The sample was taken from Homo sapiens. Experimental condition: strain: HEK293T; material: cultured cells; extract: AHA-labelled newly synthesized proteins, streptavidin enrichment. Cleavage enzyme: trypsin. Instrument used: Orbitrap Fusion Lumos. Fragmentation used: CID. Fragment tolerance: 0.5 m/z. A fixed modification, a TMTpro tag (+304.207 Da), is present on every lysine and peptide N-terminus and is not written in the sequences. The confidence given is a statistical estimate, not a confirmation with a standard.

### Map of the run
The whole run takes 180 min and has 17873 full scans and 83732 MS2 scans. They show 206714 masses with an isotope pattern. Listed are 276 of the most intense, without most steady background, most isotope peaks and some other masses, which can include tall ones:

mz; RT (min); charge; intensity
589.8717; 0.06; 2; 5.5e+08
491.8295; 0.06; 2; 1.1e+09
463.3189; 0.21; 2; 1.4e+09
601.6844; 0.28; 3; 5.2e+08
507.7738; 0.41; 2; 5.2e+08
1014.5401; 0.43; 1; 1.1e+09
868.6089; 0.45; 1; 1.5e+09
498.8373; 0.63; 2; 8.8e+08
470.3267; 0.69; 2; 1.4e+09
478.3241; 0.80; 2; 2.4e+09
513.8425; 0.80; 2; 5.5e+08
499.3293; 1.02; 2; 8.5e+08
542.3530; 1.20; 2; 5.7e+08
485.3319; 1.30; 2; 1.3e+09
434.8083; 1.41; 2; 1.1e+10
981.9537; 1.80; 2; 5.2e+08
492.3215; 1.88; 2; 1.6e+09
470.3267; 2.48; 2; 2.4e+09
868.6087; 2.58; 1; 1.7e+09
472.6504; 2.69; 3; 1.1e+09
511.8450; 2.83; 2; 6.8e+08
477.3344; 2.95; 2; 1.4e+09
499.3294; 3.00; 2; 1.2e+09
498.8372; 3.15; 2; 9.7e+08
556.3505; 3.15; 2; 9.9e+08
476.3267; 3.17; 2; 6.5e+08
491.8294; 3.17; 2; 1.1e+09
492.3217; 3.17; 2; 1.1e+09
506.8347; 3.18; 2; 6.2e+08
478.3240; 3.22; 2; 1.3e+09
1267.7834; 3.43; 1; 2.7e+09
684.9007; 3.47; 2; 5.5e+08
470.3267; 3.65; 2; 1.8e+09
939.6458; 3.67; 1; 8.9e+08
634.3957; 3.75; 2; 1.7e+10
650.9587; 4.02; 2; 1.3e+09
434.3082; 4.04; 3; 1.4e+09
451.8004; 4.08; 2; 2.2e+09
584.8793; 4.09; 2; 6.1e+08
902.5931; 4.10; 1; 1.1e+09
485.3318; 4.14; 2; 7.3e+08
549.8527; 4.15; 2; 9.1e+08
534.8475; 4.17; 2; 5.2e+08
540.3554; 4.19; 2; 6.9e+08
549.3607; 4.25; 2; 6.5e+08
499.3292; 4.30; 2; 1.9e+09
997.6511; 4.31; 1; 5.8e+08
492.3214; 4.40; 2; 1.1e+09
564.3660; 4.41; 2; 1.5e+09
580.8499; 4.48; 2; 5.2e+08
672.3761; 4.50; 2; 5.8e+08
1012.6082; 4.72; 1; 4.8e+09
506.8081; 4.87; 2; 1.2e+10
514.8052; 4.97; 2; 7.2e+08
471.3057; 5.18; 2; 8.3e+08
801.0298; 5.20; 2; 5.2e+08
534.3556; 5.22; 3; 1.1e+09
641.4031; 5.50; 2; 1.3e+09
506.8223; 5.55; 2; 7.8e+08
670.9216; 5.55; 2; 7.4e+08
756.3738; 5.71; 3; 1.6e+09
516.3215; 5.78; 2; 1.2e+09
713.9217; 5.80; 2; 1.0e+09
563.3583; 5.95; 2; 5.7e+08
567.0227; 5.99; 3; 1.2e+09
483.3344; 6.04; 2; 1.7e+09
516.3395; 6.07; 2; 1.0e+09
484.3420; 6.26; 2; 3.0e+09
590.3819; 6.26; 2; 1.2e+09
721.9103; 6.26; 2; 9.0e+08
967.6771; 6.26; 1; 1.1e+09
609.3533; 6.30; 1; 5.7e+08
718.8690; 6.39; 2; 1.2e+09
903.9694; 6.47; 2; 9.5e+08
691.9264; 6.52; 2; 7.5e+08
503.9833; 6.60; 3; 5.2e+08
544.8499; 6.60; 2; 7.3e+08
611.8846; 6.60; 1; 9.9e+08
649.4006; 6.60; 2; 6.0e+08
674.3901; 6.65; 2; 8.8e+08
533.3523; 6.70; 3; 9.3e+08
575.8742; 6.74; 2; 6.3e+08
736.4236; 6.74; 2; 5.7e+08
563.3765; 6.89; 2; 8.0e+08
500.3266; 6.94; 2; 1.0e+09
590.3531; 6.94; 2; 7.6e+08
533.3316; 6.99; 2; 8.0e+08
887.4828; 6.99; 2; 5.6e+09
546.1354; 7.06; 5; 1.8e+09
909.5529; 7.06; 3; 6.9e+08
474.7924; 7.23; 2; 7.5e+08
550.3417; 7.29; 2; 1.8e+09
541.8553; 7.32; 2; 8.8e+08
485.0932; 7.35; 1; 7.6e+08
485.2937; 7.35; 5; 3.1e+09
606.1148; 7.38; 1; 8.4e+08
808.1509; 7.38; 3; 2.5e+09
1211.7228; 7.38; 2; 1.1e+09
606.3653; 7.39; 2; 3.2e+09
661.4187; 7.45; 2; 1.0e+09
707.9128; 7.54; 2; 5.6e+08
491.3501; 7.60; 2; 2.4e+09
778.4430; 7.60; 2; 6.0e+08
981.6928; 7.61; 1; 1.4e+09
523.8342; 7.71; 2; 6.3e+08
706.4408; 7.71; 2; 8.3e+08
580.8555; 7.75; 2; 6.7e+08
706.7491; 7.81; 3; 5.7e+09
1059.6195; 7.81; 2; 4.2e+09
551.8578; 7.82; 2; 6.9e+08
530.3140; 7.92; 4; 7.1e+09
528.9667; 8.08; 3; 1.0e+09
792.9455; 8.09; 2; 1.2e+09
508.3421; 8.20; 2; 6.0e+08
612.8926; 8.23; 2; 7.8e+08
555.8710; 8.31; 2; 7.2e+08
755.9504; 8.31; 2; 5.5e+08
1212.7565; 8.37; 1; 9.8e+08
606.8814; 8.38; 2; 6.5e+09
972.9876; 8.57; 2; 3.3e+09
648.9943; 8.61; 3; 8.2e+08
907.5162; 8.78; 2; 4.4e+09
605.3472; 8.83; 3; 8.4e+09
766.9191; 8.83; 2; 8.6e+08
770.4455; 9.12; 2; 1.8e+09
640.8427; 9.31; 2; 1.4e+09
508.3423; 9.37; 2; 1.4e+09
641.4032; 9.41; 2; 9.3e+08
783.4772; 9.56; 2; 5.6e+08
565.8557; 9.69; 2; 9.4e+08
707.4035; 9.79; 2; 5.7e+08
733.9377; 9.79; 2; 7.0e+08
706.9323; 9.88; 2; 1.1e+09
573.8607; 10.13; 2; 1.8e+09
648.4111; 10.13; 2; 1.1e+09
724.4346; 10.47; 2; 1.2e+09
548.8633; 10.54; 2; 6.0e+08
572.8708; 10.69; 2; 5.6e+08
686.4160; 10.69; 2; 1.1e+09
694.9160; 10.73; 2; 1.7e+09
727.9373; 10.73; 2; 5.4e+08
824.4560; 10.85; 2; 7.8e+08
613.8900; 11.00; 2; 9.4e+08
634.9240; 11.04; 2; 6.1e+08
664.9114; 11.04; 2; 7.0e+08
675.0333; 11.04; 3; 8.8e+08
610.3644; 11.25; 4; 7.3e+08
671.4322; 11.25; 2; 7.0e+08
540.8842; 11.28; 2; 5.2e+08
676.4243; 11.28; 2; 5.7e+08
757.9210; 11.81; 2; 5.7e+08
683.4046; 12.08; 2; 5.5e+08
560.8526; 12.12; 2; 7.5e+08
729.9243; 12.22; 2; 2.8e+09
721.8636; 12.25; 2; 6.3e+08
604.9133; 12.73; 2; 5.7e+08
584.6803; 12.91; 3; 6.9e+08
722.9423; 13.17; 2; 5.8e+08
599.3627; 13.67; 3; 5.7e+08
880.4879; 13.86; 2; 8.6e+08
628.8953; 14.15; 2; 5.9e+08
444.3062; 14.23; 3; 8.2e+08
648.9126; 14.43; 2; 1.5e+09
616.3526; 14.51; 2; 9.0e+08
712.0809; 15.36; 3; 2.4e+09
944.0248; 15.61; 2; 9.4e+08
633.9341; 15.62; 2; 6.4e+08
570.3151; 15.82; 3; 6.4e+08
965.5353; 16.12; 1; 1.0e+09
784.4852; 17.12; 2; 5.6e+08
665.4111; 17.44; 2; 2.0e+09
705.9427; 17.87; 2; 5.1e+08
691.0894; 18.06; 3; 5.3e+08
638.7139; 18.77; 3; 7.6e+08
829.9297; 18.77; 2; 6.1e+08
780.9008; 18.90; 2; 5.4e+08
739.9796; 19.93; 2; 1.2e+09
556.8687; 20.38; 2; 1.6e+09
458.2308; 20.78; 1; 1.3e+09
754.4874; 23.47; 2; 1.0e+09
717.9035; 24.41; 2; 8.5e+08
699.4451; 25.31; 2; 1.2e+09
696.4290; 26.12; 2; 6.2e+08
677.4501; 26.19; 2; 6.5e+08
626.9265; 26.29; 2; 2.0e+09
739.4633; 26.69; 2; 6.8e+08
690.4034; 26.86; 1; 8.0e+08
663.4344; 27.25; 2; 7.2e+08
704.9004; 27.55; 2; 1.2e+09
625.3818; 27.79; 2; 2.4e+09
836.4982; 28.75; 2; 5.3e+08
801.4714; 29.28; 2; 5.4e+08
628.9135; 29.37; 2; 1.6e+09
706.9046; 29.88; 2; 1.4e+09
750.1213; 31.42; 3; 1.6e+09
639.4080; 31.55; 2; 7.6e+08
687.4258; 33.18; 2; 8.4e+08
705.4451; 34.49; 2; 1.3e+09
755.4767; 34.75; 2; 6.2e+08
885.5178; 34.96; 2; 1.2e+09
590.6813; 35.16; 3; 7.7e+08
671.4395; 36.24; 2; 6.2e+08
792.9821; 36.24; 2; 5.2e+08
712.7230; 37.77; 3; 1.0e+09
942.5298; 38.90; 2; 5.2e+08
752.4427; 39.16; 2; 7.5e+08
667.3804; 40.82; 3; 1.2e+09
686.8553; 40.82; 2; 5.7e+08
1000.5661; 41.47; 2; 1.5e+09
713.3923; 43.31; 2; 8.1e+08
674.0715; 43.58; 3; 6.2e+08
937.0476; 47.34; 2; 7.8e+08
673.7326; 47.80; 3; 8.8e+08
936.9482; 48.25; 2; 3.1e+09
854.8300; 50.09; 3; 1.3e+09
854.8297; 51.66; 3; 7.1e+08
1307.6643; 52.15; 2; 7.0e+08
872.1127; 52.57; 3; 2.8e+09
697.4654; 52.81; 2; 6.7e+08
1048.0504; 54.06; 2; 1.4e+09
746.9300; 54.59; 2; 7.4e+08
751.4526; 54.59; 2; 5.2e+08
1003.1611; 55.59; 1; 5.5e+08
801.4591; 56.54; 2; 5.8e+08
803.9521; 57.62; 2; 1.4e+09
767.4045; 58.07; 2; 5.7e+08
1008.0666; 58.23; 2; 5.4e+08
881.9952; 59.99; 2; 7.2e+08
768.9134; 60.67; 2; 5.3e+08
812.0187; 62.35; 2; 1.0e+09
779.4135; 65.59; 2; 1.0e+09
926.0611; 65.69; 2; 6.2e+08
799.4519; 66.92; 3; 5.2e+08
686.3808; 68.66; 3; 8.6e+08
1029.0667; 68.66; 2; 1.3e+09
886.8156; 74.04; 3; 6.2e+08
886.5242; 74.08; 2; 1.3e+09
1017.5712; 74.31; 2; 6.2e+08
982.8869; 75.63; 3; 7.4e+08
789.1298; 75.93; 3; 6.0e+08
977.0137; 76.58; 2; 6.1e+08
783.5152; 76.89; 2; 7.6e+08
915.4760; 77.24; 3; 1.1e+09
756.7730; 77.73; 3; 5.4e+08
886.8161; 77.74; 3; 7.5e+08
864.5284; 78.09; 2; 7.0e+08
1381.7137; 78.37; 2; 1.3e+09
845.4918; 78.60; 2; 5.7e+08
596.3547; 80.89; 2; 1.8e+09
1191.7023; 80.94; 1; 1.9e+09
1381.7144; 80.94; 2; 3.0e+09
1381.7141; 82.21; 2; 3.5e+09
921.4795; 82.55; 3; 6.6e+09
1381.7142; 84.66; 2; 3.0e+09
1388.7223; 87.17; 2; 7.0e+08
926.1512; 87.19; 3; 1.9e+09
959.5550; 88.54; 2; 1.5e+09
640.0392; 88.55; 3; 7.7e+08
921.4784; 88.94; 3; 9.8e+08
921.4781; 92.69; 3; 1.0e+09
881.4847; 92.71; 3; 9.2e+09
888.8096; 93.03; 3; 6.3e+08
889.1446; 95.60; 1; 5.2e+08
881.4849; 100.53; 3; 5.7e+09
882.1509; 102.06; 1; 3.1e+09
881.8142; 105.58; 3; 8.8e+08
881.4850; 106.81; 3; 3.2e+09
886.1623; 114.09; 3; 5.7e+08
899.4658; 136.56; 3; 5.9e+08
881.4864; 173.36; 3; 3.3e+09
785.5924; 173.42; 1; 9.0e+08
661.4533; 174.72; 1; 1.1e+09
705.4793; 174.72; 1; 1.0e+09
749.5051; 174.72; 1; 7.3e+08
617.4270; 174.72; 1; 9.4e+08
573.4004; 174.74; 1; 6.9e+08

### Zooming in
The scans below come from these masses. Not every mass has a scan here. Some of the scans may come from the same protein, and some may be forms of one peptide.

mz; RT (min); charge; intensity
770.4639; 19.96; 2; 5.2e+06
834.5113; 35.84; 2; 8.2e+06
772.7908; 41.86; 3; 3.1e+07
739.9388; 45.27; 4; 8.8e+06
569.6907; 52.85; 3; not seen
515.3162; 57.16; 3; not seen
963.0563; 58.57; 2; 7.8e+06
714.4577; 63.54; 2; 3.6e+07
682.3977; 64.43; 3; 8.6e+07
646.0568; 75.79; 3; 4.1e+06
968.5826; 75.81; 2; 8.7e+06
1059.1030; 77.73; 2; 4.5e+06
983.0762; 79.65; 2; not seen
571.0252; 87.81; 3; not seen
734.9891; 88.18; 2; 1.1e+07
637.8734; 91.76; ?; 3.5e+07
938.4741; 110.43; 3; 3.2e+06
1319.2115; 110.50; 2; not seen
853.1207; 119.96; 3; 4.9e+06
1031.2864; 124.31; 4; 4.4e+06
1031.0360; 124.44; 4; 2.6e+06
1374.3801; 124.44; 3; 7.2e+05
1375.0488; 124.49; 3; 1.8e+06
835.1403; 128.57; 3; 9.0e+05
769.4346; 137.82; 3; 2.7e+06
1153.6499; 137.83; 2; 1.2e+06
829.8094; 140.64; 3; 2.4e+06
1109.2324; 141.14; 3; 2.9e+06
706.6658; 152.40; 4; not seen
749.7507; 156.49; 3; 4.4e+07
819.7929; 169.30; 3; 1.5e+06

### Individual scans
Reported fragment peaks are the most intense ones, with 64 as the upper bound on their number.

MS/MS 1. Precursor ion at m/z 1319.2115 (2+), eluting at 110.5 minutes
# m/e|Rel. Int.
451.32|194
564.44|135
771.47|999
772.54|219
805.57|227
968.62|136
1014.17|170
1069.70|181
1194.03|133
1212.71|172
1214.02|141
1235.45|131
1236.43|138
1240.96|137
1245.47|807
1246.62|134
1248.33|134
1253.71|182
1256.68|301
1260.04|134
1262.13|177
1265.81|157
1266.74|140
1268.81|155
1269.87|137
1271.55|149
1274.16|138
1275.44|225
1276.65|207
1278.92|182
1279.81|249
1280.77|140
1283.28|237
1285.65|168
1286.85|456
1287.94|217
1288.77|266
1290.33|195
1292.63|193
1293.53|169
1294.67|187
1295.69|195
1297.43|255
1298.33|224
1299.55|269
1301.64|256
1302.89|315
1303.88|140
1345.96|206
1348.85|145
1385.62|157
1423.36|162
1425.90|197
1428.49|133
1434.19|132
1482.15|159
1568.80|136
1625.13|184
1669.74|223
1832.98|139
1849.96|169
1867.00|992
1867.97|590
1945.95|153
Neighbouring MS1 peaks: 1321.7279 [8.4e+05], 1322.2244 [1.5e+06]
Shortlist:
1. GFFDPNTEENLTYLQLK [90%]
Protein: Desmoplakin (DSP, P15924)
Ion assignments:
| m/z | ion |
|---|---|
| 451.32 | y1 |
| 564.44 | y2 |
| 805.57 | y4 |
| 968.62 | y5 |
| 1069.70 | y6 |
| 1425.90 | y9 |
| 1867.00 | y13 |
| 771.47 | b4 |
| 1212.71 | b8 |
| 1568.80 | b11 |
| 1669.74 | b12 |
| 1832.98 | b13 |
| 1945.95 | b14 |
| 1279.81 | y8-NH3 |
| 1849.96 | y13-NH3 |
| 772.54 | b4 M+1 |
| 1280.77 | y8-NH3 M+1 |
| 1867.97 | y13 M+1 |

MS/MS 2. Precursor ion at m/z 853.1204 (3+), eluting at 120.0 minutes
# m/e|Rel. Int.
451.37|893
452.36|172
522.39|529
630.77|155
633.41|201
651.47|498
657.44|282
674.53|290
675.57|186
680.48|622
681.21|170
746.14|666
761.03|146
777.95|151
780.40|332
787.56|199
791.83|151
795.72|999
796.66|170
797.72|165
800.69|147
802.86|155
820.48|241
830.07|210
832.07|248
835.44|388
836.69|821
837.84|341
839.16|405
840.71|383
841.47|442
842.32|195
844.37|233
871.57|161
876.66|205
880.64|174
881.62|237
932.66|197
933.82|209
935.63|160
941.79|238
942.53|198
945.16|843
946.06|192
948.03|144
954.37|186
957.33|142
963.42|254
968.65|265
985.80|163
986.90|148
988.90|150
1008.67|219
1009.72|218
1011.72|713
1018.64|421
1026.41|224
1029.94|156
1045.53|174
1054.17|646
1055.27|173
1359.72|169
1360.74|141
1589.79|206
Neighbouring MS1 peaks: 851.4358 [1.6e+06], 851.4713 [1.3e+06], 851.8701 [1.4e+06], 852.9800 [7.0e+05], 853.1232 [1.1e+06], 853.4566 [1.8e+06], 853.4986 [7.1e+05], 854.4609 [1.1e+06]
Shortlist:
1. NWLGNEIEVMVSTEEAK [99%]
Protein: Chromosome-associated kinesin KIF4A (KIF4A, O95239) (or a close relative)
Ion assignments:
| m/z | ion |
|---|---|
| 451.37 | y1 |
| 522.39 | y2 |
| 651.47 | y3 |
| 780.40 | y4 |
| 881.62 | y5 |
| 968.65 | y6 |
| 835.44 | y12++ |
| 630.77 | b8++ |
| 1359.72 | b9 |
| 680.48 | b9++ |
| 746.14 | b10++ |
| 1589.79 | b11 |
| 795.72 | b11++ |
| 839.16 | b12++ |
| 954.37 | b14++ |
| 1054.17 | b16++ |
| 633.41 | y3-H2O |
| 871.57 | b5-H2O |
| 830.07 | b12-H2O++ |
| 880.64 | b13-H2O++ |
| 945.16 | b14-H2O++ |
| 1018.64 | b6 or b15++ |
| 452.36 | y1 M+1 |
| 1360.74 | b9 M+1 |

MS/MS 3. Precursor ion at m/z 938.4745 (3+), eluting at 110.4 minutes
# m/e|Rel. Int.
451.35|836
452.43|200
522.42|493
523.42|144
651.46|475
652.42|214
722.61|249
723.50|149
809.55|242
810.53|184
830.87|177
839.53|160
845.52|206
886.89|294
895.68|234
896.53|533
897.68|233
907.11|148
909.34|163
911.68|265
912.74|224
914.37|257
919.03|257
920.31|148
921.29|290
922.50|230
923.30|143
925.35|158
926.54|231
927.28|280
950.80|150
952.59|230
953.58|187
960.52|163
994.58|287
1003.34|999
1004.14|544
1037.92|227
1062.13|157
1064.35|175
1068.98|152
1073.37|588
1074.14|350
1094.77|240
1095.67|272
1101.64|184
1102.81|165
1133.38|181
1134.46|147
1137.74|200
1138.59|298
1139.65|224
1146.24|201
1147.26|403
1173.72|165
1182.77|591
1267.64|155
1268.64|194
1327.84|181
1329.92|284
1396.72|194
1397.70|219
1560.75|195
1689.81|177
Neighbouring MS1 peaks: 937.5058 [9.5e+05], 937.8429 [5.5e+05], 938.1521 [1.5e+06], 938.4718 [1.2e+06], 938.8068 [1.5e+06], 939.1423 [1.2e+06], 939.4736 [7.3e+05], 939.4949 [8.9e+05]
Shortlist:
1. ELYELWEEYETQSSAEAK [99%]
Protein: 5'-deoxynucleotidase HDDC2 (HDDC2, Q7Z4H3)
Ion assignments:
| m/z | ion |
|---|---|
| 451.35 | y1 |
| 522.42 | y2 |
| 651.46 | y3 |
| 722.61 | y4 |
| 809.55 | y5 |
| 896.53 | y6 |
| 839.53 | b4 |
| 952.59 | b5 |
| 1138.59 | b6 |
| 1267.64 | b7 |
| 1396.72 | b8 |
| 895.68 | b11++ |
| 1003.34 | b13++ |
| 1073.37 | b15-H2O++ |
| 1137.74 | b16-H2O++ |
| 452.43 | y1 M+1 |
| 523.42 | y2 M+1 |
| 652.42 | y3 M+1 |
| 723.50 | y4 M+1 |
| 897.68 | y6 M+1 |
| 1139.65 | b6 M+1 |

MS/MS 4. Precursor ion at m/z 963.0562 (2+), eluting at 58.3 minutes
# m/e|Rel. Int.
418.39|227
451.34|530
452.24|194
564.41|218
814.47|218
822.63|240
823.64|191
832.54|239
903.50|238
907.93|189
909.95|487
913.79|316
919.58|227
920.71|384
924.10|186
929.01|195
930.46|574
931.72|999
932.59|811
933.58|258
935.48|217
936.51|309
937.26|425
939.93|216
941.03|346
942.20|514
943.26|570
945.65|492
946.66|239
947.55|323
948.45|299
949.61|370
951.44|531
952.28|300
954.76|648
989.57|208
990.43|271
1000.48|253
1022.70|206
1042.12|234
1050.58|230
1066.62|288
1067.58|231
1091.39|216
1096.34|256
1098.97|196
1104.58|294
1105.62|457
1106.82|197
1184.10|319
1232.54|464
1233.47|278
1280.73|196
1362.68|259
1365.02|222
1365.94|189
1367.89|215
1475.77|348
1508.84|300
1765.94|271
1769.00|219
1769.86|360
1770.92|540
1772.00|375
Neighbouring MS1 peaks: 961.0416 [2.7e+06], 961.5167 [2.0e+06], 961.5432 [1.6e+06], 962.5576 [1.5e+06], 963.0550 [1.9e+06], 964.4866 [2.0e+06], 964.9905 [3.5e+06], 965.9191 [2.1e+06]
Shortlist:
1. LVETLEDQELK [90%]
Protein: Chromosome-associated kinesin KIF4A (KIF4A, O95239) (or a close relative)
Ion assignments:
| m/z | ion |
|---|---|
| 451.34 | y1 |
| 564.41 | y2 |
| 936.51 | y5 |
| 418.39 | b1 |
| 989.57 | b6 |
| 1104.58 | b7 |
| 1232.54 | b8 |
| 919.58 | y5-NH3 |
| 832.54 | a5 |
| 452.24 | y1 M+1 |
| 1233.47 | b8 M+1 |

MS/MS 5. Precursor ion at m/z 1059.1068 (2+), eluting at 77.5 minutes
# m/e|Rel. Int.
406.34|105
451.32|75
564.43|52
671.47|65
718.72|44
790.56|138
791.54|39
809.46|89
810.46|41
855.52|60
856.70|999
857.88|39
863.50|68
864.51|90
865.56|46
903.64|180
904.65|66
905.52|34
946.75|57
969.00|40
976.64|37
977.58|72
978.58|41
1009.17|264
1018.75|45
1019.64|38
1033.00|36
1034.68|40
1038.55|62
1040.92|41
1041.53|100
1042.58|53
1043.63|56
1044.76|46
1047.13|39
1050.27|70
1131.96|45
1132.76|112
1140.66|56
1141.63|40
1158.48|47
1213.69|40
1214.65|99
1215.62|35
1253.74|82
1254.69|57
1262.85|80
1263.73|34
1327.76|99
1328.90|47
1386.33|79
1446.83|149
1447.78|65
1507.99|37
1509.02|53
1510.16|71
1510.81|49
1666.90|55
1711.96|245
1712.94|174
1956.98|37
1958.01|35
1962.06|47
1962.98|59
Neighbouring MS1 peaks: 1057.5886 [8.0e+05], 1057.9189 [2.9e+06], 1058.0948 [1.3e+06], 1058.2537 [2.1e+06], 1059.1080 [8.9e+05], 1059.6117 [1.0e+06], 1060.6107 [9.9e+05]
Shortlist:
1. TPPAPSPFDLPELK [99%]
Protein: Chromosome-associated kinesin KIF4A (KIF4A, O95239)
Ion assignments:
| m/z | ion |
|---|---|
| 451.32 | y1 |
| 564.43 | y2 |
| 790.56 | y4 |
| 903.64 | y5 |
| 1018.75 | y6 |
| 1262.85 | y8 |
| 1446.83 | y10 |
| 1711.96 | y13 |
| 856.70 | y13++ |
| 406.34 | b1 |
| 671.47 | b4 |
| 855.52 | b6 |
| 1214.65 | b9 |
| 1327.76 | b10 |
| 1666.90 | b13 |
| 1050.27 | p-H2O++ |
| 791.54 | y4 M+1 |
| 904.65 | y5 M+1 |
| 1215.62 | b9 M+1 |
| 1263.73 | y8 M+1 |
| 1328.90 | b10 M+1 |
| 1447.78 | y10 M+1 |
| 1712.94 | y13 M+1 |

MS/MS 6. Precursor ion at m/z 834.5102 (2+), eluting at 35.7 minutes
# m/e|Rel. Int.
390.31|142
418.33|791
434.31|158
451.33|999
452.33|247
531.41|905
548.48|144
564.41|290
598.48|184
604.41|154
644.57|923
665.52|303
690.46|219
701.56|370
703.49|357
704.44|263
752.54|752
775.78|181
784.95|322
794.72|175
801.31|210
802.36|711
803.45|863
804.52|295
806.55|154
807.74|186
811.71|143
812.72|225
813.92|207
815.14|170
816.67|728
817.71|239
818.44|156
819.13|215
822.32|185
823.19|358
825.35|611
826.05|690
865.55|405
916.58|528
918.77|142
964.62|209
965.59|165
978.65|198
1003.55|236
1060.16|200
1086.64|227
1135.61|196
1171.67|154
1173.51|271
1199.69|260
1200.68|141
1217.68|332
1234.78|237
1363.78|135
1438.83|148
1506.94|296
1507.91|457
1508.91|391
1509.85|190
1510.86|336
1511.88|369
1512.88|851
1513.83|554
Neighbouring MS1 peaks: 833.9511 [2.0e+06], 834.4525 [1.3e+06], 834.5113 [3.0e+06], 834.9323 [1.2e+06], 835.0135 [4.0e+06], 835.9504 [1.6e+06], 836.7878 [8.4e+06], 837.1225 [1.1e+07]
Shortlist:
1. EQQLLSTLK [99%]
Protein: Chromosome-associated kinesin KIF4A (KIF4A, O95239)
Ion assignments:
| m/z | ion |
|---|---|
| 451.33 | y1 |
| 564.41 | y2 |
| 665.52 | y3 |
| 752.54 | y4 |
| 865.55 | y5 |
| 978.65 | y6 |
| 1234.78 | y8 |
| 434.31 | b1 |
| 690.46 | b3 |
| 803.45 | b4 |
| 916.58 | b5 |
| 1003.55 | b6 |
| 1217.68 | b8 |
| 1086.64 | b7-H2O |
| 1199.69 | b8-H2O |
| 825.35 | p-H2O++ |
| 452.33 | y1 M+1 |
| 804.52 | b4 M+1 |

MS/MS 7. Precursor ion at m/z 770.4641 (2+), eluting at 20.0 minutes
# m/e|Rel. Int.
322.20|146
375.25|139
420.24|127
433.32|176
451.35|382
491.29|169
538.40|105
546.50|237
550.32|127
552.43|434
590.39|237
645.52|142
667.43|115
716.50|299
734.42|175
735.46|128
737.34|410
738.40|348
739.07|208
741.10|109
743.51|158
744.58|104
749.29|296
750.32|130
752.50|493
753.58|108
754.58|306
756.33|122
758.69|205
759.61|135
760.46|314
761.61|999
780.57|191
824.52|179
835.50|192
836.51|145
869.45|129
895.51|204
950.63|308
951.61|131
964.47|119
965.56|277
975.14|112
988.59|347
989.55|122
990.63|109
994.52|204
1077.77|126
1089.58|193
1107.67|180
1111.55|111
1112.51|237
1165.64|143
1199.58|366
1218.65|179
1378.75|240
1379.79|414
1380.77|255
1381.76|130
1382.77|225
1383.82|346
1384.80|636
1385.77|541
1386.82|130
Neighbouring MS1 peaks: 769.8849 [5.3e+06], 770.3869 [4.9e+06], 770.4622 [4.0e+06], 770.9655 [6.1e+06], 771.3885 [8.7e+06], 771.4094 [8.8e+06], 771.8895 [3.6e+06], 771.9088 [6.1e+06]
Shortlist:
1. QIVDLDTK [99%]
Protein: p53 and DNA damage-regulated protein 1 (PDRG1, Q9NUG6)
Ion assignments:
| m/z | ion |
|---|---|
| 451.35 | y1 |
| 552.43 | y2 |
| 667.43 | y3 |
| 780.57 | y4 |
| 895.51 | y5 |
| 994.52 | y6 |
| 1107.67 | y7 |
| 433.32 | b1 |
| 546.50 | b2 |
| 645.52 | b3 |
| 760.46 | b4 |
| 988.59 | b6 |
| 1089.58 | b7 |
| 743.51 | b4-NH3 |
| 761.61 | p-H2O++ |
| 989.55 | b6 M+1 |

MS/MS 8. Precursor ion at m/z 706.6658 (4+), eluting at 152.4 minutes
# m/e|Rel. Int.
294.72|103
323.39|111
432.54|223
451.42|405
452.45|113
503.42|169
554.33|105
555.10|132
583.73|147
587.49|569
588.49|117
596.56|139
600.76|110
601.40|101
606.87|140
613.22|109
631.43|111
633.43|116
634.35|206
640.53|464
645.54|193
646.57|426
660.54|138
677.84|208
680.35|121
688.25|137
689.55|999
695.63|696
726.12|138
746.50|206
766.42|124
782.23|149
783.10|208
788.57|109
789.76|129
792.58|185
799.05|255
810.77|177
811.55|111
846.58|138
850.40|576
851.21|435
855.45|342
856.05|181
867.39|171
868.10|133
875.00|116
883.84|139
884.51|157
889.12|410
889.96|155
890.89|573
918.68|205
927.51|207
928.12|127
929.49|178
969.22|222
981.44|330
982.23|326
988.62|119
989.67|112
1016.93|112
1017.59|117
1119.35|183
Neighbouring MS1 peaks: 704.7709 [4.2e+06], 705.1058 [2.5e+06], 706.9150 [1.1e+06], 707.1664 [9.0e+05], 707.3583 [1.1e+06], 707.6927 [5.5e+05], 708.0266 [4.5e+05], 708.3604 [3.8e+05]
Shortlist:
1. LLQELSHPNIIGLLDAFGHK [99%]
Protein: Cyclin-dependent kinase 7 (CDK7, P50613)
Ion assignments:
| m/z | ion |
|---|---|
| 451.42 | y1 |
| 645.54 | y3 |
| 323.39 | y3++ |
| 792.58 | y4 |
| 432.54 | y5++ |
| 688.25 | y10++ |
| 850.40 | y13++ |
| 918.68 | y14++ |
| 788.57 | b4 |
| 988.62 | b6 |
| 782.23 | b11++ |
| 810.77 | b12++ |
| 867.39 | b13++ |
| 981.44 | b15++ |
| 1016.93 | b16++ |
| 846.58 | y5-NH3 |
| 503.42 | a2 |
| 631.43 | y9++ or a3 |
| 452.45 | y1 M+1 |

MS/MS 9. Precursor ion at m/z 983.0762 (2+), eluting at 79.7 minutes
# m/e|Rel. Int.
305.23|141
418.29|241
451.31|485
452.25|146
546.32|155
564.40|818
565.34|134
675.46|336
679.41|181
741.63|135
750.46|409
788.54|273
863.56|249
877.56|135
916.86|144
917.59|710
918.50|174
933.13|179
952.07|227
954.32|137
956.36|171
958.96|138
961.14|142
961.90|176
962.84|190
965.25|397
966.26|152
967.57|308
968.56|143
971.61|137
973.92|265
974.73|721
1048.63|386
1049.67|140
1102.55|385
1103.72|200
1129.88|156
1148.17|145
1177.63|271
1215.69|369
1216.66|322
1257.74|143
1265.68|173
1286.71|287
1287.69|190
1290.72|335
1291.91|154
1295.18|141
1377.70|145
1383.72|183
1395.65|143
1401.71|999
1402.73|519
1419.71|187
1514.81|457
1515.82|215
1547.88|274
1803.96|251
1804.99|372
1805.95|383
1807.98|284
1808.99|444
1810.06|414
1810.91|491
Shortlist:
1. LQELEGQIADLK [99%]
Protein: Chromosome-associated kinesin KIF4A (KIF4A, O95239) (or a close relative)
Ion assignments:
| m/z | ion |
|---|---|
| 451.31 | y1 |
| 564.40 | y2 |
| 679.41 | y3 |
| 750.46 | y4 |
| 863.56 | y5 |
| 1048.63 | y7 |
| 1177.63 | y8 |
| 1290.72 | y9 |
| 1419.71 | y10 |
| 1547.88 | y11 |
| 418.29 | b1 |
| 546.32 | b2 |
| 675.46 | b3 |
| 788.54 | b4 |
| 917.59 | b5 |
| 1102.55 | b7 |
| 1215.69 | b8 |
| 1286.71 | b9 |
| 1401.71 | b10 |
| 1514.81 | b11 |
| 1383.72 | b10-H2O |
| 973.92 | p-H2O++ |
| 452.25 | y1 M+1 |
| 565.34 | y2 M+1 |
| 918.50 | b5 M+1 |
| 1049.67 | y7 M+1 |
| 1103.72 | b7 M+1 |
| 1216.66 | b8 M+1 |
| 1287.69 | b9 M+1 |
| 1291.91 | y9 M+1 |
| 1402.73 | b10 M+1 |
| 1515.82 | b11 M+1 |

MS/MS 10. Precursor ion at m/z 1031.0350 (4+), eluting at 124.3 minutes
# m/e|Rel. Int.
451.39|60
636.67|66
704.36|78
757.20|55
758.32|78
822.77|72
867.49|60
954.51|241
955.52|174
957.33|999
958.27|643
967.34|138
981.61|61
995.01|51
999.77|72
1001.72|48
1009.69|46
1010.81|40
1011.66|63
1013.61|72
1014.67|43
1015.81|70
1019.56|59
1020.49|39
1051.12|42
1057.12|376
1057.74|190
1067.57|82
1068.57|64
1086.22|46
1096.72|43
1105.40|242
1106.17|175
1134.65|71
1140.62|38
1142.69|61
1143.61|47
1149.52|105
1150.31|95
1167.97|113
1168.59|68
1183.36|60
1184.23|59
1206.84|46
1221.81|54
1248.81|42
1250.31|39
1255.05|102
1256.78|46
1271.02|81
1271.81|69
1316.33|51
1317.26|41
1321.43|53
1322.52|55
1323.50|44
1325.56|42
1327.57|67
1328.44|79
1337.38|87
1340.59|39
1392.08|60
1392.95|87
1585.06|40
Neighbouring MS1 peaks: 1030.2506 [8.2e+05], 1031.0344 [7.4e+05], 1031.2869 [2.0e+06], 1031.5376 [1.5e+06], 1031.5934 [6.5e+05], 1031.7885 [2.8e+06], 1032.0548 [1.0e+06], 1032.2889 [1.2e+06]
Shortlist:
1. QPVTVTELVDSGILRPSTVNELESGQISYDEVGER [90%]
Protein: Desmoplakin (DSP, P15924)
Ion assignments:
| m/z | ion |
|---|---|
| 704.36 | y6 |
| 867.49 | y7 |
| 954.51 | y8 |
| 1067.57 | y9 |
| 1105.40 | y20++ |
| 1183.36 | y21++ |
| 957.33 | b15++ |
| 1149.52 | b19++ |
| 1271.02 | b21++ |
| 1327.57 | b22++ |
| 1392.08 | b23++ |
| 955.52 | y8 M+1 |
| 1068.57 | y9 M+1 |

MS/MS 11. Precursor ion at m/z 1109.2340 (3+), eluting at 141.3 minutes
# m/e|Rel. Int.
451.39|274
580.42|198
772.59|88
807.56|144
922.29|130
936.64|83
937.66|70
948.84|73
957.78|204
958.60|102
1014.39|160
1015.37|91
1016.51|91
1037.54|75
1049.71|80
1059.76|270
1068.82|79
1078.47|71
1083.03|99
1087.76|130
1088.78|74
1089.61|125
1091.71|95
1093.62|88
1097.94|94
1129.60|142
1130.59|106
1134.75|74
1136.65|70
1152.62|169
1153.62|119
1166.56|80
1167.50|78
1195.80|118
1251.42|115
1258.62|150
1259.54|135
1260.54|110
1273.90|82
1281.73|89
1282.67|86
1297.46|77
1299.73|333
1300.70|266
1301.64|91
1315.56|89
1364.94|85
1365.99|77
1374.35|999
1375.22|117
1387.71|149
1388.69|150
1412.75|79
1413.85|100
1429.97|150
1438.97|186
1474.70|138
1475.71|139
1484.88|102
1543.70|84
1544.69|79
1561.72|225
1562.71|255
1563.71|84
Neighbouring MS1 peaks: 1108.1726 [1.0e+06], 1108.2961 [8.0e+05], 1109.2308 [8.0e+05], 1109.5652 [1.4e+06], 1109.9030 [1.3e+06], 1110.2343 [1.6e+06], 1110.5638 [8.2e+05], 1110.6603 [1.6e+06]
Shortlist:
1. SSSFSDTLEESSPIAAIFDTENLEK [99%]
Protein: Desmoplakin (DSP, P15924)
Ion assignments:
| m/z | ion |
|---|---|
| 451.39 | y1 |
| 580.42 | y2 |
| 807.56 | y4 |
| 936.64 | y5 |
| 1037.54 | y6 |
| 1152.62 | y7 |
| 1299.73 | y8 |
| 1412.75 | y9 |
| 1016.51 | b7 |
| 1129.60 | b8 |
| 1258.62 | b9 |
| 1387.71 | b10 |
| 1474.70 | b11 |
| 1561.72 | b12 |
| 922.29 | b15++ |
| 957.78 | b16++ |
| 1014.39 | b17++ |
| 1087.76 | b18++ |
| 1195.80 | b20++ |
| 1134.75 | y7-H2O |
| 1281.73 | y8-H2O |
| 1543.70 | b12-H2O |
| 1078.47 | b18-H2O++ |
| 1364.94 | b23-H2O++ |
| 1130.59 | b8 M+1 |
| 1153.62 | y7 M+1 |
| 1259.54 | b9 M+1 |
| 1300.70 | y8 M+1 |
| 1388.69 | b10 M+1 |
| 1475.71 | b11 M+1 |
| 1544.69 | b12-H2O M+1 |
| 1562.71 | b12 M+1 |

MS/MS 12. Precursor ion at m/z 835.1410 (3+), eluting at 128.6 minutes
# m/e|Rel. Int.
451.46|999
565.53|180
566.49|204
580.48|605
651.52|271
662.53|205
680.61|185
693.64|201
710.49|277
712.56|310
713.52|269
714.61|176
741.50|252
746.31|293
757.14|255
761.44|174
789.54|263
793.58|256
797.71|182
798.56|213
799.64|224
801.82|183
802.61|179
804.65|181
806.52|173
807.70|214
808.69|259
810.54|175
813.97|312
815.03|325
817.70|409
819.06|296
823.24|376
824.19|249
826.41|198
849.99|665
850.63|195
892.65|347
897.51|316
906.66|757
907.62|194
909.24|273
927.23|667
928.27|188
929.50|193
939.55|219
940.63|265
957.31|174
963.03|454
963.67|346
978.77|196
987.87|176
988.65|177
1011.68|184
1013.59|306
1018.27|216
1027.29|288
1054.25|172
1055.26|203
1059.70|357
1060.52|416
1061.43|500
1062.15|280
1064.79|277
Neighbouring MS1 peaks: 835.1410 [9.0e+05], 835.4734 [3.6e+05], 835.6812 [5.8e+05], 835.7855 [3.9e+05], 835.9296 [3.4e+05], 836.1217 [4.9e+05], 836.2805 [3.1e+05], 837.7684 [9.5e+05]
Shortlist:
1. VLYLLSQLQQSQM[Oxidation]AEK [99%]
Protein: Chromosome-associated kinesin KIF4A (KIF4A, O95239)
Ion assignments:
| m/z | ion |
|---|---|
| 451.46 | y1 |
| 580.48 | y2 |
| 651.52 | y3 |
| 798.56 | y4 |
| 1013.59 | y6 |
| 799.64 | y11++ |
| 680.61 | b3 |
| 793.58 | b4 |
| 906.66 | b5 |
| 746.31 | b10++ |
| 789.54 | b11++ |
| 927.23 | b13++ |
| 963.03 | b14++ |
| 1027.29 | b15++ |
| 662.53 | b3-H2O |
| 907.62 | b5 M+1 |

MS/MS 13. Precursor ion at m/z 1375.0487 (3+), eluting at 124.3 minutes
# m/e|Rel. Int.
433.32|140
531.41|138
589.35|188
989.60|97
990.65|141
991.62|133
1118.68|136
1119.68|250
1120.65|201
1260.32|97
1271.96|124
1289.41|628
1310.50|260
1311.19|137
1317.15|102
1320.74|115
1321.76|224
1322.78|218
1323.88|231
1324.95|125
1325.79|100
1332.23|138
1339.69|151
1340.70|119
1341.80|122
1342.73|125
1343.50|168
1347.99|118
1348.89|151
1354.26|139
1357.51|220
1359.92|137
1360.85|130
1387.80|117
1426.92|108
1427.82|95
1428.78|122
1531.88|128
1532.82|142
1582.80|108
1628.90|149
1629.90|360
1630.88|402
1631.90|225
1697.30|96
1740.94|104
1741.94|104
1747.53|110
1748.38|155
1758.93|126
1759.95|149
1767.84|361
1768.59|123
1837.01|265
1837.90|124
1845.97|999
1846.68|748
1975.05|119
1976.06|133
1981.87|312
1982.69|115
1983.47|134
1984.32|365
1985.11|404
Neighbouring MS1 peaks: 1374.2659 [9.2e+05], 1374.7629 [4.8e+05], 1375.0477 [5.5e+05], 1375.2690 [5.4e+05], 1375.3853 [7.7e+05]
Shortlist:
1. QPVTVTELVDSGILRPSTVNELESGQISYDEVGER with an M+2 precursor [35%]
2. QPVTVTELVDSGILRPSTVN[Deamidated]ELESGQISYDEVGER with an M+1 precursor [10%]
3. QPVTVTELVDSGILRPSTVNELESGQ[Deamidated]ISYDEVGER with an M+1 precursor [10%]
Protein: Desmoplakin (DSP, P15924), if the peptide is right
Ion assignments, taking the likeliest candidate:
| m/z | ion |
|---|---|
| 589.35 | y5 |
| 1339.69 | y12 |
| 1531.88 | y28++ |
| 433.32 | b1 |
| 1340.70 | y12 M+1 |

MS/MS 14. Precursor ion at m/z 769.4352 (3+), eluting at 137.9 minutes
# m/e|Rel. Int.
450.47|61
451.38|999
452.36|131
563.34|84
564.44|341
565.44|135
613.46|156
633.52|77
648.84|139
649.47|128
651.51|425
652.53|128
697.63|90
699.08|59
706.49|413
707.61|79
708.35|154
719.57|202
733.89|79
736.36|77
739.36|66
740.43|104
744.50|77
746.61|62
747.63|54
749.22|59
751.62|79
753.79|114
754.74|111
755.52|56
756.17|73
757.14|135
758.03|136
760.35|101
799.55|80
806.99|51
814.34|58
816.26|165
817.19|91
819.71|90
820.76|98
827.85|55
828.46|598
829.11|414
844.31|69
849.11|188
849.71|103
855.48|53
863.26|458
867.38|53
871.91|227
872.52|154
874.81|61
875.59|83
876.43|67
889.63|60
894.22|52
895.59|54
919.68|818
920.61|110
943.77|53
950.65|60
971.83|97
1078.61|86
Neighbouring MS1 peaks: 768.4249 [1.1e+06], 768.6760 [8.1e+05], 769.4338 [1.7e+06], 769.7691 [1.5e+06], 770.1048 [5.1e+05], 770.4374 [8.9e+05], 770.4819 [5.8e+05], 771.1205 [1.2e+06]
Shortlist:
1. SGSLSLTQFADMISLK [99%]
Protein: Desmoplakin (DSP, P15924)
Ion assignments:
| m/z | ion |
|---|---|
| 451.38 | y1 |
| 564.44 | y2 |
| 651.51 | y3 |
| 895.59 | y5 |
| 649.47 | b4 |
| 950.65 | b7 |
| 1078.61 | b8 |
| 613.46 | b9++ |
| 648.84 | b10++ |
| 706.49 | b11++ |
| 828.46 | b13++ |
| 871.91 | b14++ |
| 633.52 | y3-H2O |
| 746.61 | y4-H2O |
| 697.63 | b11-H2O++ |
| 819.71 | b13-H2O++ |
| 863.26 | b14-H2O++ |
| 919.68 | b15-H2O++ |
| 452.36 | y1 M+1 |
| 565.44 | y2 M+1 |
| 652.53 | y3 M+1 |

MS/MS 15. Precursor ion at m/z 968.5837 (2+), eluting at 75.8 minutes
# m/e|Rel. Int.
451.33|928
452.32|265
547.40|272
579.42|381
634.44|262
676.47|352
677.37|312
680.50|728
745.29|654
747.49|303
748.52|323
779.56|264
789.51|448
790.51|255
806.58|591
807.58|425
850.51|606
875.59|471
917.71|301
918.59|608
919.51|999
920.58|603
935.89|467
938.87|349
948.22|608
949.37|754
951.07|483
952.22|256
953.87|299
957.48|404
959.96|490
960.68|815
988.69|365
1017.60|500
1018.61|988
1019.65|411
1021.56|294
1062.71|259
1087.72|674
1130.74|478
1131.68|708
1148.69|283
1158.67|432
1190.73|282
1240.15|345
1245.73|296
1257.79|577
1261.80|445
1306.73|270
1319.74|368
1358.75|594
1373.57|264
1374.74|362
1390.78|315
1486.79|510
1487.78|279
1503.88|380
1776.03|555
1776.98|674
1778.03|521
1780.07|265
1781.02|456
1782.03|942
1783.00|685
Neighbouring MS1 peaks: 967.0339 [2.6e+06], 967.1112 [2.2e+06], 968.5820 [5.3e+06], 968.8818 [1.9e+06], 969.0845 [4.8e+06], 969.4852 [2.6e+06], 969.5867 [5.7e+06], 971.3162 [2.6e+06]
Shortlist:
1. ELELEVINLQK [99%]
Protein: Chromosome-associated kinesin KIF4A (KIF4A, O95239)
Ion assignments:
| m/z | ion |
|---|---|
| 451.33 | y1 |
| 579.42 | y2 |
| 806.58 | y4 |
| 919.51 | y5 |
| 1018.61 | y6 |
| 547.40 | b2 |
| 676.47 | b3 |
| 789.51 | b4 |
| 918.59 | b5 |
| 1017.60 | b6 |
| 1130.74 | b7 |
| 959.96 | p-H2O++ |
| 452.32 | y1 M+1 |
| 790.51 | b4 M+1 |
| 920.58 | y5 M+1 |
| 1019.65 | y6 M+1 |

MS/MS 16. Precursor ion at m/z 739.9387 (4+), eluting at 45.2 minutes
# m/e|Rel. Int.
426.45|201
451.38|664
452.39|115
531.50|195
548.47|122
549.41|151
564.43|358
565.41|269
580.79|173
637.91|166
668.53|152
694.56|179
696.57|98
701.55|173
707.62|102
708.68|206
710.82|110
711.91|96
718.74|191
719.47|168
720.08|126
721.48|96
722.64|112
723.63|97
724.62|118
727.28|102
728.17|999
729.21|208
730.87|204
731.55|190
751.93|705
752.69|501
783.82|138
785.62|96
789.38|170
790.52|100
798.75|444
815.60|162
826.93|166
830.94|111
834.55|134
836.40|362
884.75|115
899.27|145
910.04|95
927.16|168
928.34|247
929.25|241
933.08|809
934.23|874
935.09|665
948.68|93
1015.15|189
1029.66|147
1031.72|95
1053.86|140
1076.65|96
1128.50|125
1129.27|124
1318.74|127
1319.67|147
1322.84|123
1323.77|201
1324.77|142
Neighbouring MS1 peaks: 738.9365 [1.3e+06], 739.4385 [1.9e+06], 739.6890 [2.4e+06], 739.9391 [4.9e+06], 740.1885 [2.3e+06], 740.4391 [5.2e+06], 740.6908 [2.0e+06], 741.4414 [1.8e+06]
Shortlist:
1. NKPIVNIDPQTAELNHLK [99%]
Protein: Chromosome-associated kinesin KIF4A (KIF4A, O95239)
Ion assignments:
| m/z | ion |
|---|---|
| 451.38 | y1 |
| 564.43 | y2 |
| 701.55 | y3 |
| 815.60 | y4 |
| 728.17 | y10++ |
| 785.62 | y11++ |
| 899.27 | y13++ |
| 1053.86 | y16++ |
| 426.45 | b2++ |
| 531.50 | b4++ |
| 637.91 | b6++ |
| 694.56 | b7++ |
| 751.93 | b8++ |
| 1015.15 | b13++ |
| 798.75 | b16+++ |
| 836.40 | b17+++ |
| 834.55 | b2-NH3 |
| 948.68 | b3 or y14++ |
| 1128.50 | y7 or b15++ |
| 452.39 | y1 M+1 |

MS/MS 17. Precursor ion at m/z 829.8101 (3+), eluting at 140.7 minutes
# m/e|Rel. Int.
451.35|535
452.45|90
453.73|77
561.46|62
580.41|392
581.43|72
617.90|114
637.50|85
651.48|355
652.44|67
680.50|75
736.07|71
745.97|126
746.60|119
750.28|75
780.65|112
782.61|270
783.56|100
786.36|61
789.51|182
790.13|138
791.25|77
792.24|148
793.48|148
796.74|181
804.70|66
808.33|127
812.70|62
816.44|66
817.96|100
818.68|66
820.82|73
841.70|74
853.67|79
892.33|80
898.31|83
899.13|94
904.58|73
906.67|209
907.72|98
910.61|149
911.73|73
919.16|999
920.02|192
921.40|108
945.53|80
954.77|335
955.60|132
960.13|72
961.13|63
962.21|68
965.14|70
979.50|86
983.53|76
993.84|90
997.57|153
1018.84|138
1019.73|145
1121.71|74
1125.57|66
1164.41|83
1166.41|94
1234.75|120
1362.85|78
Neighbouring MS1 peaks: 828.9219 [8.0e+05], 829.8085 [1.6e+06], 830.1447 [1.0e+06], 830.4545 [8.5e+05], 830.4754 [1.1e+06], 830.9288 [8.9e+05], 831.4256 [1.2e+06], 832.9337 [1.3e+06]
Compared with scan 12, the neutral mass is about 15.99 Da lighter. Recurring here: that scan's b3, b5, b10++, b11++, y1, y2 and y3. Moved by the same mass, divided by the ion's charge: scan 12's b13++ to 919.16, b14++ to 954.77, y6 to 997.57.
Shortlist:
1. VLYLLSQLQQSQMAEK [99%]
Protein: Chromosome-associated kinesin KIF4A (KIF4A, O95239)
Ion assignments:
| m/z | ion |
|---|---|
| 451.35 | y1 |
| 580.41 | y2 |
| 651.48 | y3 |
| 910.61 | y5 |
| 997.57 | y6 |
| 1125.57 | y7 |
| 904.58 | y13++ |
| 680.50 | b3 |
| 906.67 | b5 |
| 1121.71 | b7 |
| 1234.75 | b8 |
| 617.90 | b8++ |
| 1362.85 | b9 |
| 745.97 | b10++ |
| 789.51 | b11++ |
| 853.67 | b12++ |
| 919.16 | b13++ |
| 954.77 | b14++ |
| 979.50 | y6-H2O |
| 780.65 | b11-H2O++ |
| 945.53 | b14-H2O++ |
| 782.61 | y4 or y11-H2O++ |
| 452.45 | y1 M+1 |
| 581.43 | y2 M+1 |
| 907.72 | b5 M+1 |
| 911.73 | y5 M+1 |

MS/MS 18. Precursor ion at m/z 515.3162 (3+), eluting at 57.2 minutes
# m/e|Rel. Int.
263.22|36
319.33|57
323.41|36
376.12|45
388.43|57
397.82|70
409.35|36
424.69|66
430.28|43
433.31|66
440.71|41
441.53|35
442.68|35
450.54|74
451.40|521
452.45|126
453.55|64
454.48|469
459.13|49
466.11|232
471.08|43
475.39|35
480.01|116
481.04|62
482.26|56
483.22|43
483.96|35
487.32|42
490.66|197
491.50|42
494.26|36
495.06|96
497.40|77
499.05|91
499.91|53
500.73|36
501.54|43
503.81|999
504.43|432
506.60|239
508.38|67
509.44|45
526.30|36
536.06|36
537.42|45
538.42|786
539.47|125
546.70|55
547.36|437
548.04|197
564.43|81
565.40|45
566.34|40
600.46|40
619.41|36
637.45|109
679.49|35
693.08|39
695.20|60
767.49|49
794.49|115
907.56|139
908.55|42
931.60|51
Shortlist:
1. FNIDLVSK [99%]
Protein: Rab proteins geranylgeranyltransferase component A 1 (CHM, P24386) (or a close relative)
Ion assignments:
| m/z | ion |
|---|---|
| 451.40 | y1 |
| 637.45 | y3 |
| 679.49 | b3 |
| 794.49 | b4 |
| 397.82 | b4++ |
| 907.56 | b5 |
| 454.48 | b5++ |
| 503.81 | b6++ |
| 495.06 | b6-H2O++ |
| 538.42 | y2 or a2 |
| 452.45 | y1 M+1 |
| 908.55 | b5 M+1 |

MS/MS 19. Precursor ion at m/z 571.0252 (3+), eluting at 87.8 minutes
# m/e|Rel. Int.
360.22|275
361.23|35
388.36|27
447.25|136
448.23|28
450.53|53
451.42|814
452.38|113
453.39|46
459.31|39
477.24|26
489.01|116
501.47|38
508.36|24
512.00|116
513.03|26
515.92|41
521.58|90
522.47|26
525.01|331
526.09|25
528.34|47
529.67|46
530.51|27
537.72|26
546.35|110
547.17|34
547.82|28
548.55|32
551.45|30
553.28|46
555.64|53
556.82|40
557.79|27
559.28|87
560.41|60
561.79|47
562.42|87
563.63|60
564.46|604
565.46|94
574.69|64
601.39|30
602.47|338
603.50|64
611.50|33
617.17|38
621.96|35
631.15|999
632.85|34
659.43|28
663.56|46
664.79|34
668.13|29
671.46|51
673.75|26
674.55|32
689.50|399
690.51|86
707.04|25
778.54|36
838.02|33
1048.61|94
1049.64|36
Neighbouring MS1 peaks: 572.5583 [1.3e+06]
Shortlist:
1. ALISPFDVIK [99%]
Protein: Mitochondrial thiamine pyrophosphate carrier (SLC25A19, Q9HC21)
Ion assignments:
| m/z | ion |
|---|---|
| 451.42 | y1 |
| 564.46 | y2 |
| 663.56 | y3 |
| 778.54 | y4 |
| 512.00 | y6++ |
| 602.47 | b3 |
| 689.50 | b4 |
| 1048.61 | b7 |
| 525.01 | b7++ |
| 631.15 | b9++ |
| 671.46 | b4-H2O |
| 546.35 | y7-H2O++ or y2-H2O |
| 452.38 | y1 M+1 |
| 565.46 | y2 M+1 |
| 603.50 | b3 M+1 |
| 690.51 | b4 M+1 |
| 1049.64 | b7 M+1 |

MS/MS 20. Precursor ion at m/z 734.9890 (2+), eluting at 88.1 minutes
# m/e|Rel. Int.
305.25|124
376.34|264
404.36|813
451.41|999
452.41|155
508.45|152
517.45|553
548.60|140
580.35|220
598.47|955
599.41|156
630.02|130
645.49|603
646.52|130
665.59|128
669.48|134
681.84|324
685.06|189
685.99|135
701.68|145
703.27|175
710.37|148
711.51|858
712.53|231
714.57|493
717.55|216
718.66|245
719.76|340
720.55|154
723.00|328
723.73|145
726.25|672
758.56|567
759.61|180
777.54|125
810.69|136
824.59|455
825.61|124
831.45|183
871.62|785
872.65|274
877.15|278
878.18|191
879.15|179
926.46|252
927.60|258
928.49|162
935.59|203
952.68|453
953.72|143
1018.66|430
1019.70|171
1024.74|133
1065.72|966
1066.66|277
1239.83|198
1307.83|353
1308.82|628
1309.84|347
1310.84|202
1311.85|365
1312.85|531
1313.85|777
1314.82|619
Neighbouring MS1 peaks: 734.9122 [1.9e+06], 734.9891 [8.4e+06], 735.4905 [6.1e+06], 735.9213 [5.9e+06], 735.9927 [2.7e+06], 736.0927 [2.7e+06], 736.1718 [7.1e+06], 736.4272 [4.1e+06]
Shortlist:
1. VIQLLFK [99%]
Protein: Chromosome-associated kinesin KIF4A (KIF4A, O95239) (or a close relative)
Ion assignments:
| m/z | ion |
|---|---|
| 451.41 | y1 |
| 598.47 | y2 |
| 711.51 | y3 |
| 824.59 | y4 |
| 952.68 | y5 |
| 1065.72 | y6 |
| 404.36 | b1 |
| 517.45 | b2 |
| 645.49 | b3 |
| 758.56 | b4 |
| 871.62 | b5 |
| 1018.66 | b6 |
| 580.35 | y2-H2O |
| 376.34 | a1 |
| 726.25 | p-H2O++ |
| 452.41 | y1 M+1 |
| 599.41 | y2 M+1 |
| 646.52 | b3 M+1 |
| 712.53 | y3 M+1 |
| 759.61 | b4 M+1 |
| 825.61 | y4 M+1 |
| 872.65 | b5 M+1 |
| 953.72 | y5 M+1 |
| 1019.70 | b6 M+1 |
| 1066.66 | y6 M+1 |

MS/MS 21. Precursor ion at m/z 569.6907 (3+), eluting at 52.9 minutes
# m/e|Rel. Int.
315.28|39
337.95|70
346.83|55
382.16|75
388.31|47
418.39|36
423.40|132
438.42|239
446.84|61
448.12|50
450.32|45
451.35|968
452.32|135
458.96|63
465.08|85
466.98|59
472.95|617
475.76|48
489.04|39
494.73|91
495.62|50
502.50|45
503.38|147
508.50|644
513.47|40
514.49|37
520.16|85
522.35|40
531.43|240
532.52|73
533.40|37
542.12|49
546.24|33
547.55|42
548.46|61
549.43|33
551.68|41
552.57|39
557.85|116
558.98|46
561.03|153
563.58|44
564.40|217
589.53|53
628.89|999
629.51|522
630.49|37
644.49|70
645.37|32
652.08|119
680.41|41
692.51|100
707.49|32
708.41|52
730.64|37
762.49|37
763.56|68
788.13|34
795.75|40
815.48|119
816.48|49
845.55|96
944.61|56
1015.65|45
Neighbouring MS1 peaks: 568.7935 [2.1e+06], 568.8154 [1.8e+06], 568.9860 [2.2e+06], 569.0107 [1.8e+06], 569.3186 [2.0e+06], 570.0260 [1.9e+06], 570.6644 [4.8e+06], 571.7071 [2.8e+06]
Shortlist:
1. ILAQDVAQLK [99%]
Protein: Chromosome-associated kinesin KIF4A (KIF4A, O95239)
Ion assignments:
| m/z | ion |
|---|---|
| 451.35 | y1 |
| 564.40 | y2 |
| 692.51 | y3 |
| 763.56 | y4 |
| 418.39 | b1 |
| 531.43 | b2 |
| 730.64 | b4 |
| 845.55 | b5 |
| 423.40 | b5++ |
| 944.61 | b6 |
| 472.95 | b6++ |
| 1015.65 | b7 |
| 508.50 | b7++ |
| 628.89 | b9++ |
| 503.38 | a2 |
| 452.32 | y1 M+1 |
| 532.52 | b2 M+1 |

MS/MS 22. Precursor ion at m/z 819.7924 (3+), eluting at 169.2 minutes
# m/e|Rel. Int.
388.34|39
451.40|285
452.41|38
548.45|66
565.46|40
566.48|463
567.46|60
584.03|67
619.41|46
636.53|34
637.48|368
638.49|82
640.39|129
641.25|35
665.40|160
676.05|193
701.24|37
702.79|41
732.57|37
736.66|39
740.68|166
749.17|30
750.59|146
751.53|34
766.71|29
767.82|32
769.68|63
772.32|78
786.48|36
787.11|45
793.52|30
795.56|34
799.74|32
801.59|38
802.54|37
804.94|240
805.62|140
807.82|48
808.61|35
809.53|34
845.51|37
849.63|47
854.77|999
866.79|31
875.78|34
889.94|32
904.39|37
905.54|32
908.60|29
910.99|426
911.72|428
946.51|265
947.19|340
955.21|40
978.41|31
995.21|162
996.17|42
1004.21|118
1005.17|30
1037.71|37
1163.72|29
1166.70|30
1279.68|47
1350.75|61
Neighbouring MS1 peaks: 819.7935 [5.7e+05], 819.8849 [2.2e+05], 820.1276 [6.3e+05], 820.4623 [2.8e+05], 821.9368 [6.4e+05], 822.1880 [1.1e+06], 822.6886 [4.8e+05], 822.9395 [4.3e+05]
Shortlist:
1. YLVEVEELAEEVLADK [99%]
Protein: p53 and DNA damage-regulated protein 1 (PDRG1, Q9NUG6)
Ion assignments:
| m/z | ion |
|---|---|
| 451.40 | y1 |
| 566.48 | y2 |
| 637.48 | y3 |
| 750.59 | y4 |
| 849.63 | y5 |
| 908.60 | b5 |
| 1037.71 | b6 |
| 1166.70 | b7 |
| 640.39 | b8++ |
| 1350.75 | b9 |
| 676.05 | b9++ |
| 740.68 | b10++ |
| 804.94 | b11++ |
| 854.77 | b12++ |
| 910.99 | b13++ |
| 946.51 | b14++ |
| 1004.21 | b15++ |
| 548.45 | y2-H2O |
| 619.41 | y3-H2O |
| 732.57 | y4-H2O |
| 995.21 | b15-H2O++ |
| 452.41 | y1 M+1 |
| 567.46 | y2 M+1 |
| 638.49 | y3 M+1 |
| 751.53 | y4 M+1 |

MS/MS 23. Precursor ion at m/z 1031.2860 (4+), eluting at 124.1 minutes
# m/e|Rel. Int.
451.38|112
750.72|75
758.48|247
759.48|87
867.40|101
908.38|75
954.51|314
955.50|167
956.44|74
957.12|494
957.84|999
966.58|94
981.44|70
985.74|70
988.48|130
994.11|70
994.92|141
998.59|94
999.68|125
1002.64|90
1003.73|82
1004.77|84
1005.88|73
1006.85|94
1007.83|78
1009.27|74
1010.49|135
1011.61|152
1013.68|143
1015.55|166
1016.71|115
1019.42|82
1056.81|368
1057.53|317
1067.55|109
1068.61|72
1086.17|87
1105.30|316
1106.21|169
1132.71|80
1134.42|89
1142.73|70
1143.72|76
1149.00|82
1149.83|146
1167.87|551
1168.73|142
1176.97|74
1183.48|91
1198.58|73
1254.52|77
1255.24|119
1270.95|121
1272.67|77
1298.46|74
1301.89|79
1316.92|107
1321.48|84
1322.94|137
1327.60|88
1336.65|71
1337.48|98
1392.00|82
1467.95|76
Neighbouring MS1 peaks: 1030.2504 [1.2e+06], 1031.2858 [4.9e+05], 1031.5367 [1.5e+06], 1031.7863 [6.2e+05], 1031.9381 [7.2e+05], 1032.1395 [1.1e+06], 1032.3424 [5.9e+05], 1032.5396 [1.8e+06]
Shortlist:
1. QPVTVTELVDSGILRPSTVNELESGQISYDEVGER with an M+1 precursor [65%]
2. Q[Deamidated]PVTVTELVDSGILRPSTVNELESGQISYDEVGER [5%]
Protein: Desmoplakin (DSP, P15924), if the peptide is right
Ion assignments, taking the likeliest candidate:
| m/z | ion |
|---|---|
| 867.40 | y7 |
| 954.51 | y8 |
| 1067.55 | y9 |
| 1056.81 | y19++ |
| 1105.30 | y20++ |
| 1183.48 | y21++ |
| 957.12 | b15++ |
| 1149.00 | b19++ |
| 1270.95 | b21++ |
| 1327.60 | b22++ |
| 1392.00 | b23++ |
| 955.50 | y8 M+1 |
| 1068.61 | y9 M+1 |

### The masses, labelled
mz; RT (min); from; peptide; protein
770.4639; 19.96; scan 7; QIVDLDTK; PDRG1
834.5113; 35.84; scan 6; EQQLLSTLK; KIF4A
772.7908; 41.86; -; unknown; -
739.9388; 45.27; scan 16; NKPIVNIDPQTAELNHLK; KIF4A
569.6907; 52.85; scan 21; ILAQDVAQLK; KIF4A
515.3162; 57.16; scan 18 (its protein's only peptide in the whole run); FNIDLVSK; CHM (or a close relative) (rests on one peptide)
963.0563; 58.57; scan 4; LVETLEDQELK; KIF4A (or a close relative)
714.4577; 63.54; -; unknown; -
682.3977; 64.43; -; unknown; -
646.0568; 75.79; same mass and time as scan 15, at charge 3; ELELEVINLQK; KIF4A
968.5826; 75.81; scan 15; ELELEVINLQK; KIF4A
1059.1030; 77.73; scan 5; TPPAPSPFDLPELK; KIF4A
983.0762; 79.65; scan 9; LQELEGQIADLK; KIF4A (or a close relative)
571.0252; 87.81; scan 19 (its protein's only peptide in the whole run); ALISPFDVIK; SLC25A19 (rests on one peptide)
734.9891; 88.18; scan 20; VIQLLFK; KIF4A (or a close relative)
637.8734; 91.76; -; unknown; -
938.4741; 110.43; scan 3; ELYELWEEYETQSSAEAK; HDDC2
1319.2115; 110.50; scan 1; GFFDPNTEENLTYLQLK; DSP
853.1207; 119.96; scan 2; NWLGNEIEVMVSTEEAK; KIF4A (or a close relative)
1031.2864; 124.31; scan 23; QPVTVTELVDSGILRPSTVNELESGQISYDEVGER with an M+1 precursor (uncertain); DSP, if the peptide is right
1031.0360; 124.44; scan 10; QPVTVTELVDSGILRPSTVNELESGQISYDEVGER; DSP
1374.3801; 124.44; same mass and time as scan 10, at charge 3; QPVTVTELVDSGILRPSTVNELESGQISYDEVGER; DSP
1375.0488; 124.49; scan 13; QPVTVTELVDSGILRPSTVNELESGQISYDEVGER with an M+2 precursor (only a guess); DSP, if the peptide is right
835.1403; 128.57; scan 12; VLYLLSQLQQSQM[Oxidation]AEK; KIF4A
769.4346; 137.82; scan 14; SGSLSLTQFADMISLK; DSP
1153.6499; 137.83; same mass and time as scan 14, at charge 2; SGSLSLTQFADMISLK; DSP
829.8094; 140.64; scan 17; VLYLLSQLQQSQMAEK; KIF4A
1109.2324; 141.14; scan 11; SSSFSDTLEESSPIAAIFDTENLEK; DSP
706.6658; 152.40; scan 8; LLQELSHPNIIGLLDAFGHK; CDK7
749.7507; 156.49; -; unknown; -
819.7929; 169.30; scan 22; YLVEVEELAEEVLADK; PDRG1

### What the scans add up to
- Scans 1, 10, 11 and 14: 4 peptides of Desmoplakin (DSP, P15924). These scans cover residues 2215-2249, 2414-2430, 2549-2564 and 2606-2630 of its 2871 residues. Scans 13 and 23 may belong here too.
- Scans 2, 4, 5, 6, 9, 12, 15, 16, 17, 20 and 21: 10 peptides of Chromosome-associated kinesin KIF4A (KIF4A, O95239). These scans cover residues 118-124, 338-355, 450-460, 563-573, 602-613, 745-761, 773-782, 931-946, 956-964 and 1181-1194 of its 1232 residues. 4 of the peptides could also come from a close relative.
- Scans 7 and 22: 2 peptides of p53 and DNA damage-regulated protein 1 (PDRG1, Q9NUG6). These scans cover residues 12-27 and 29-36 of its 133 residues.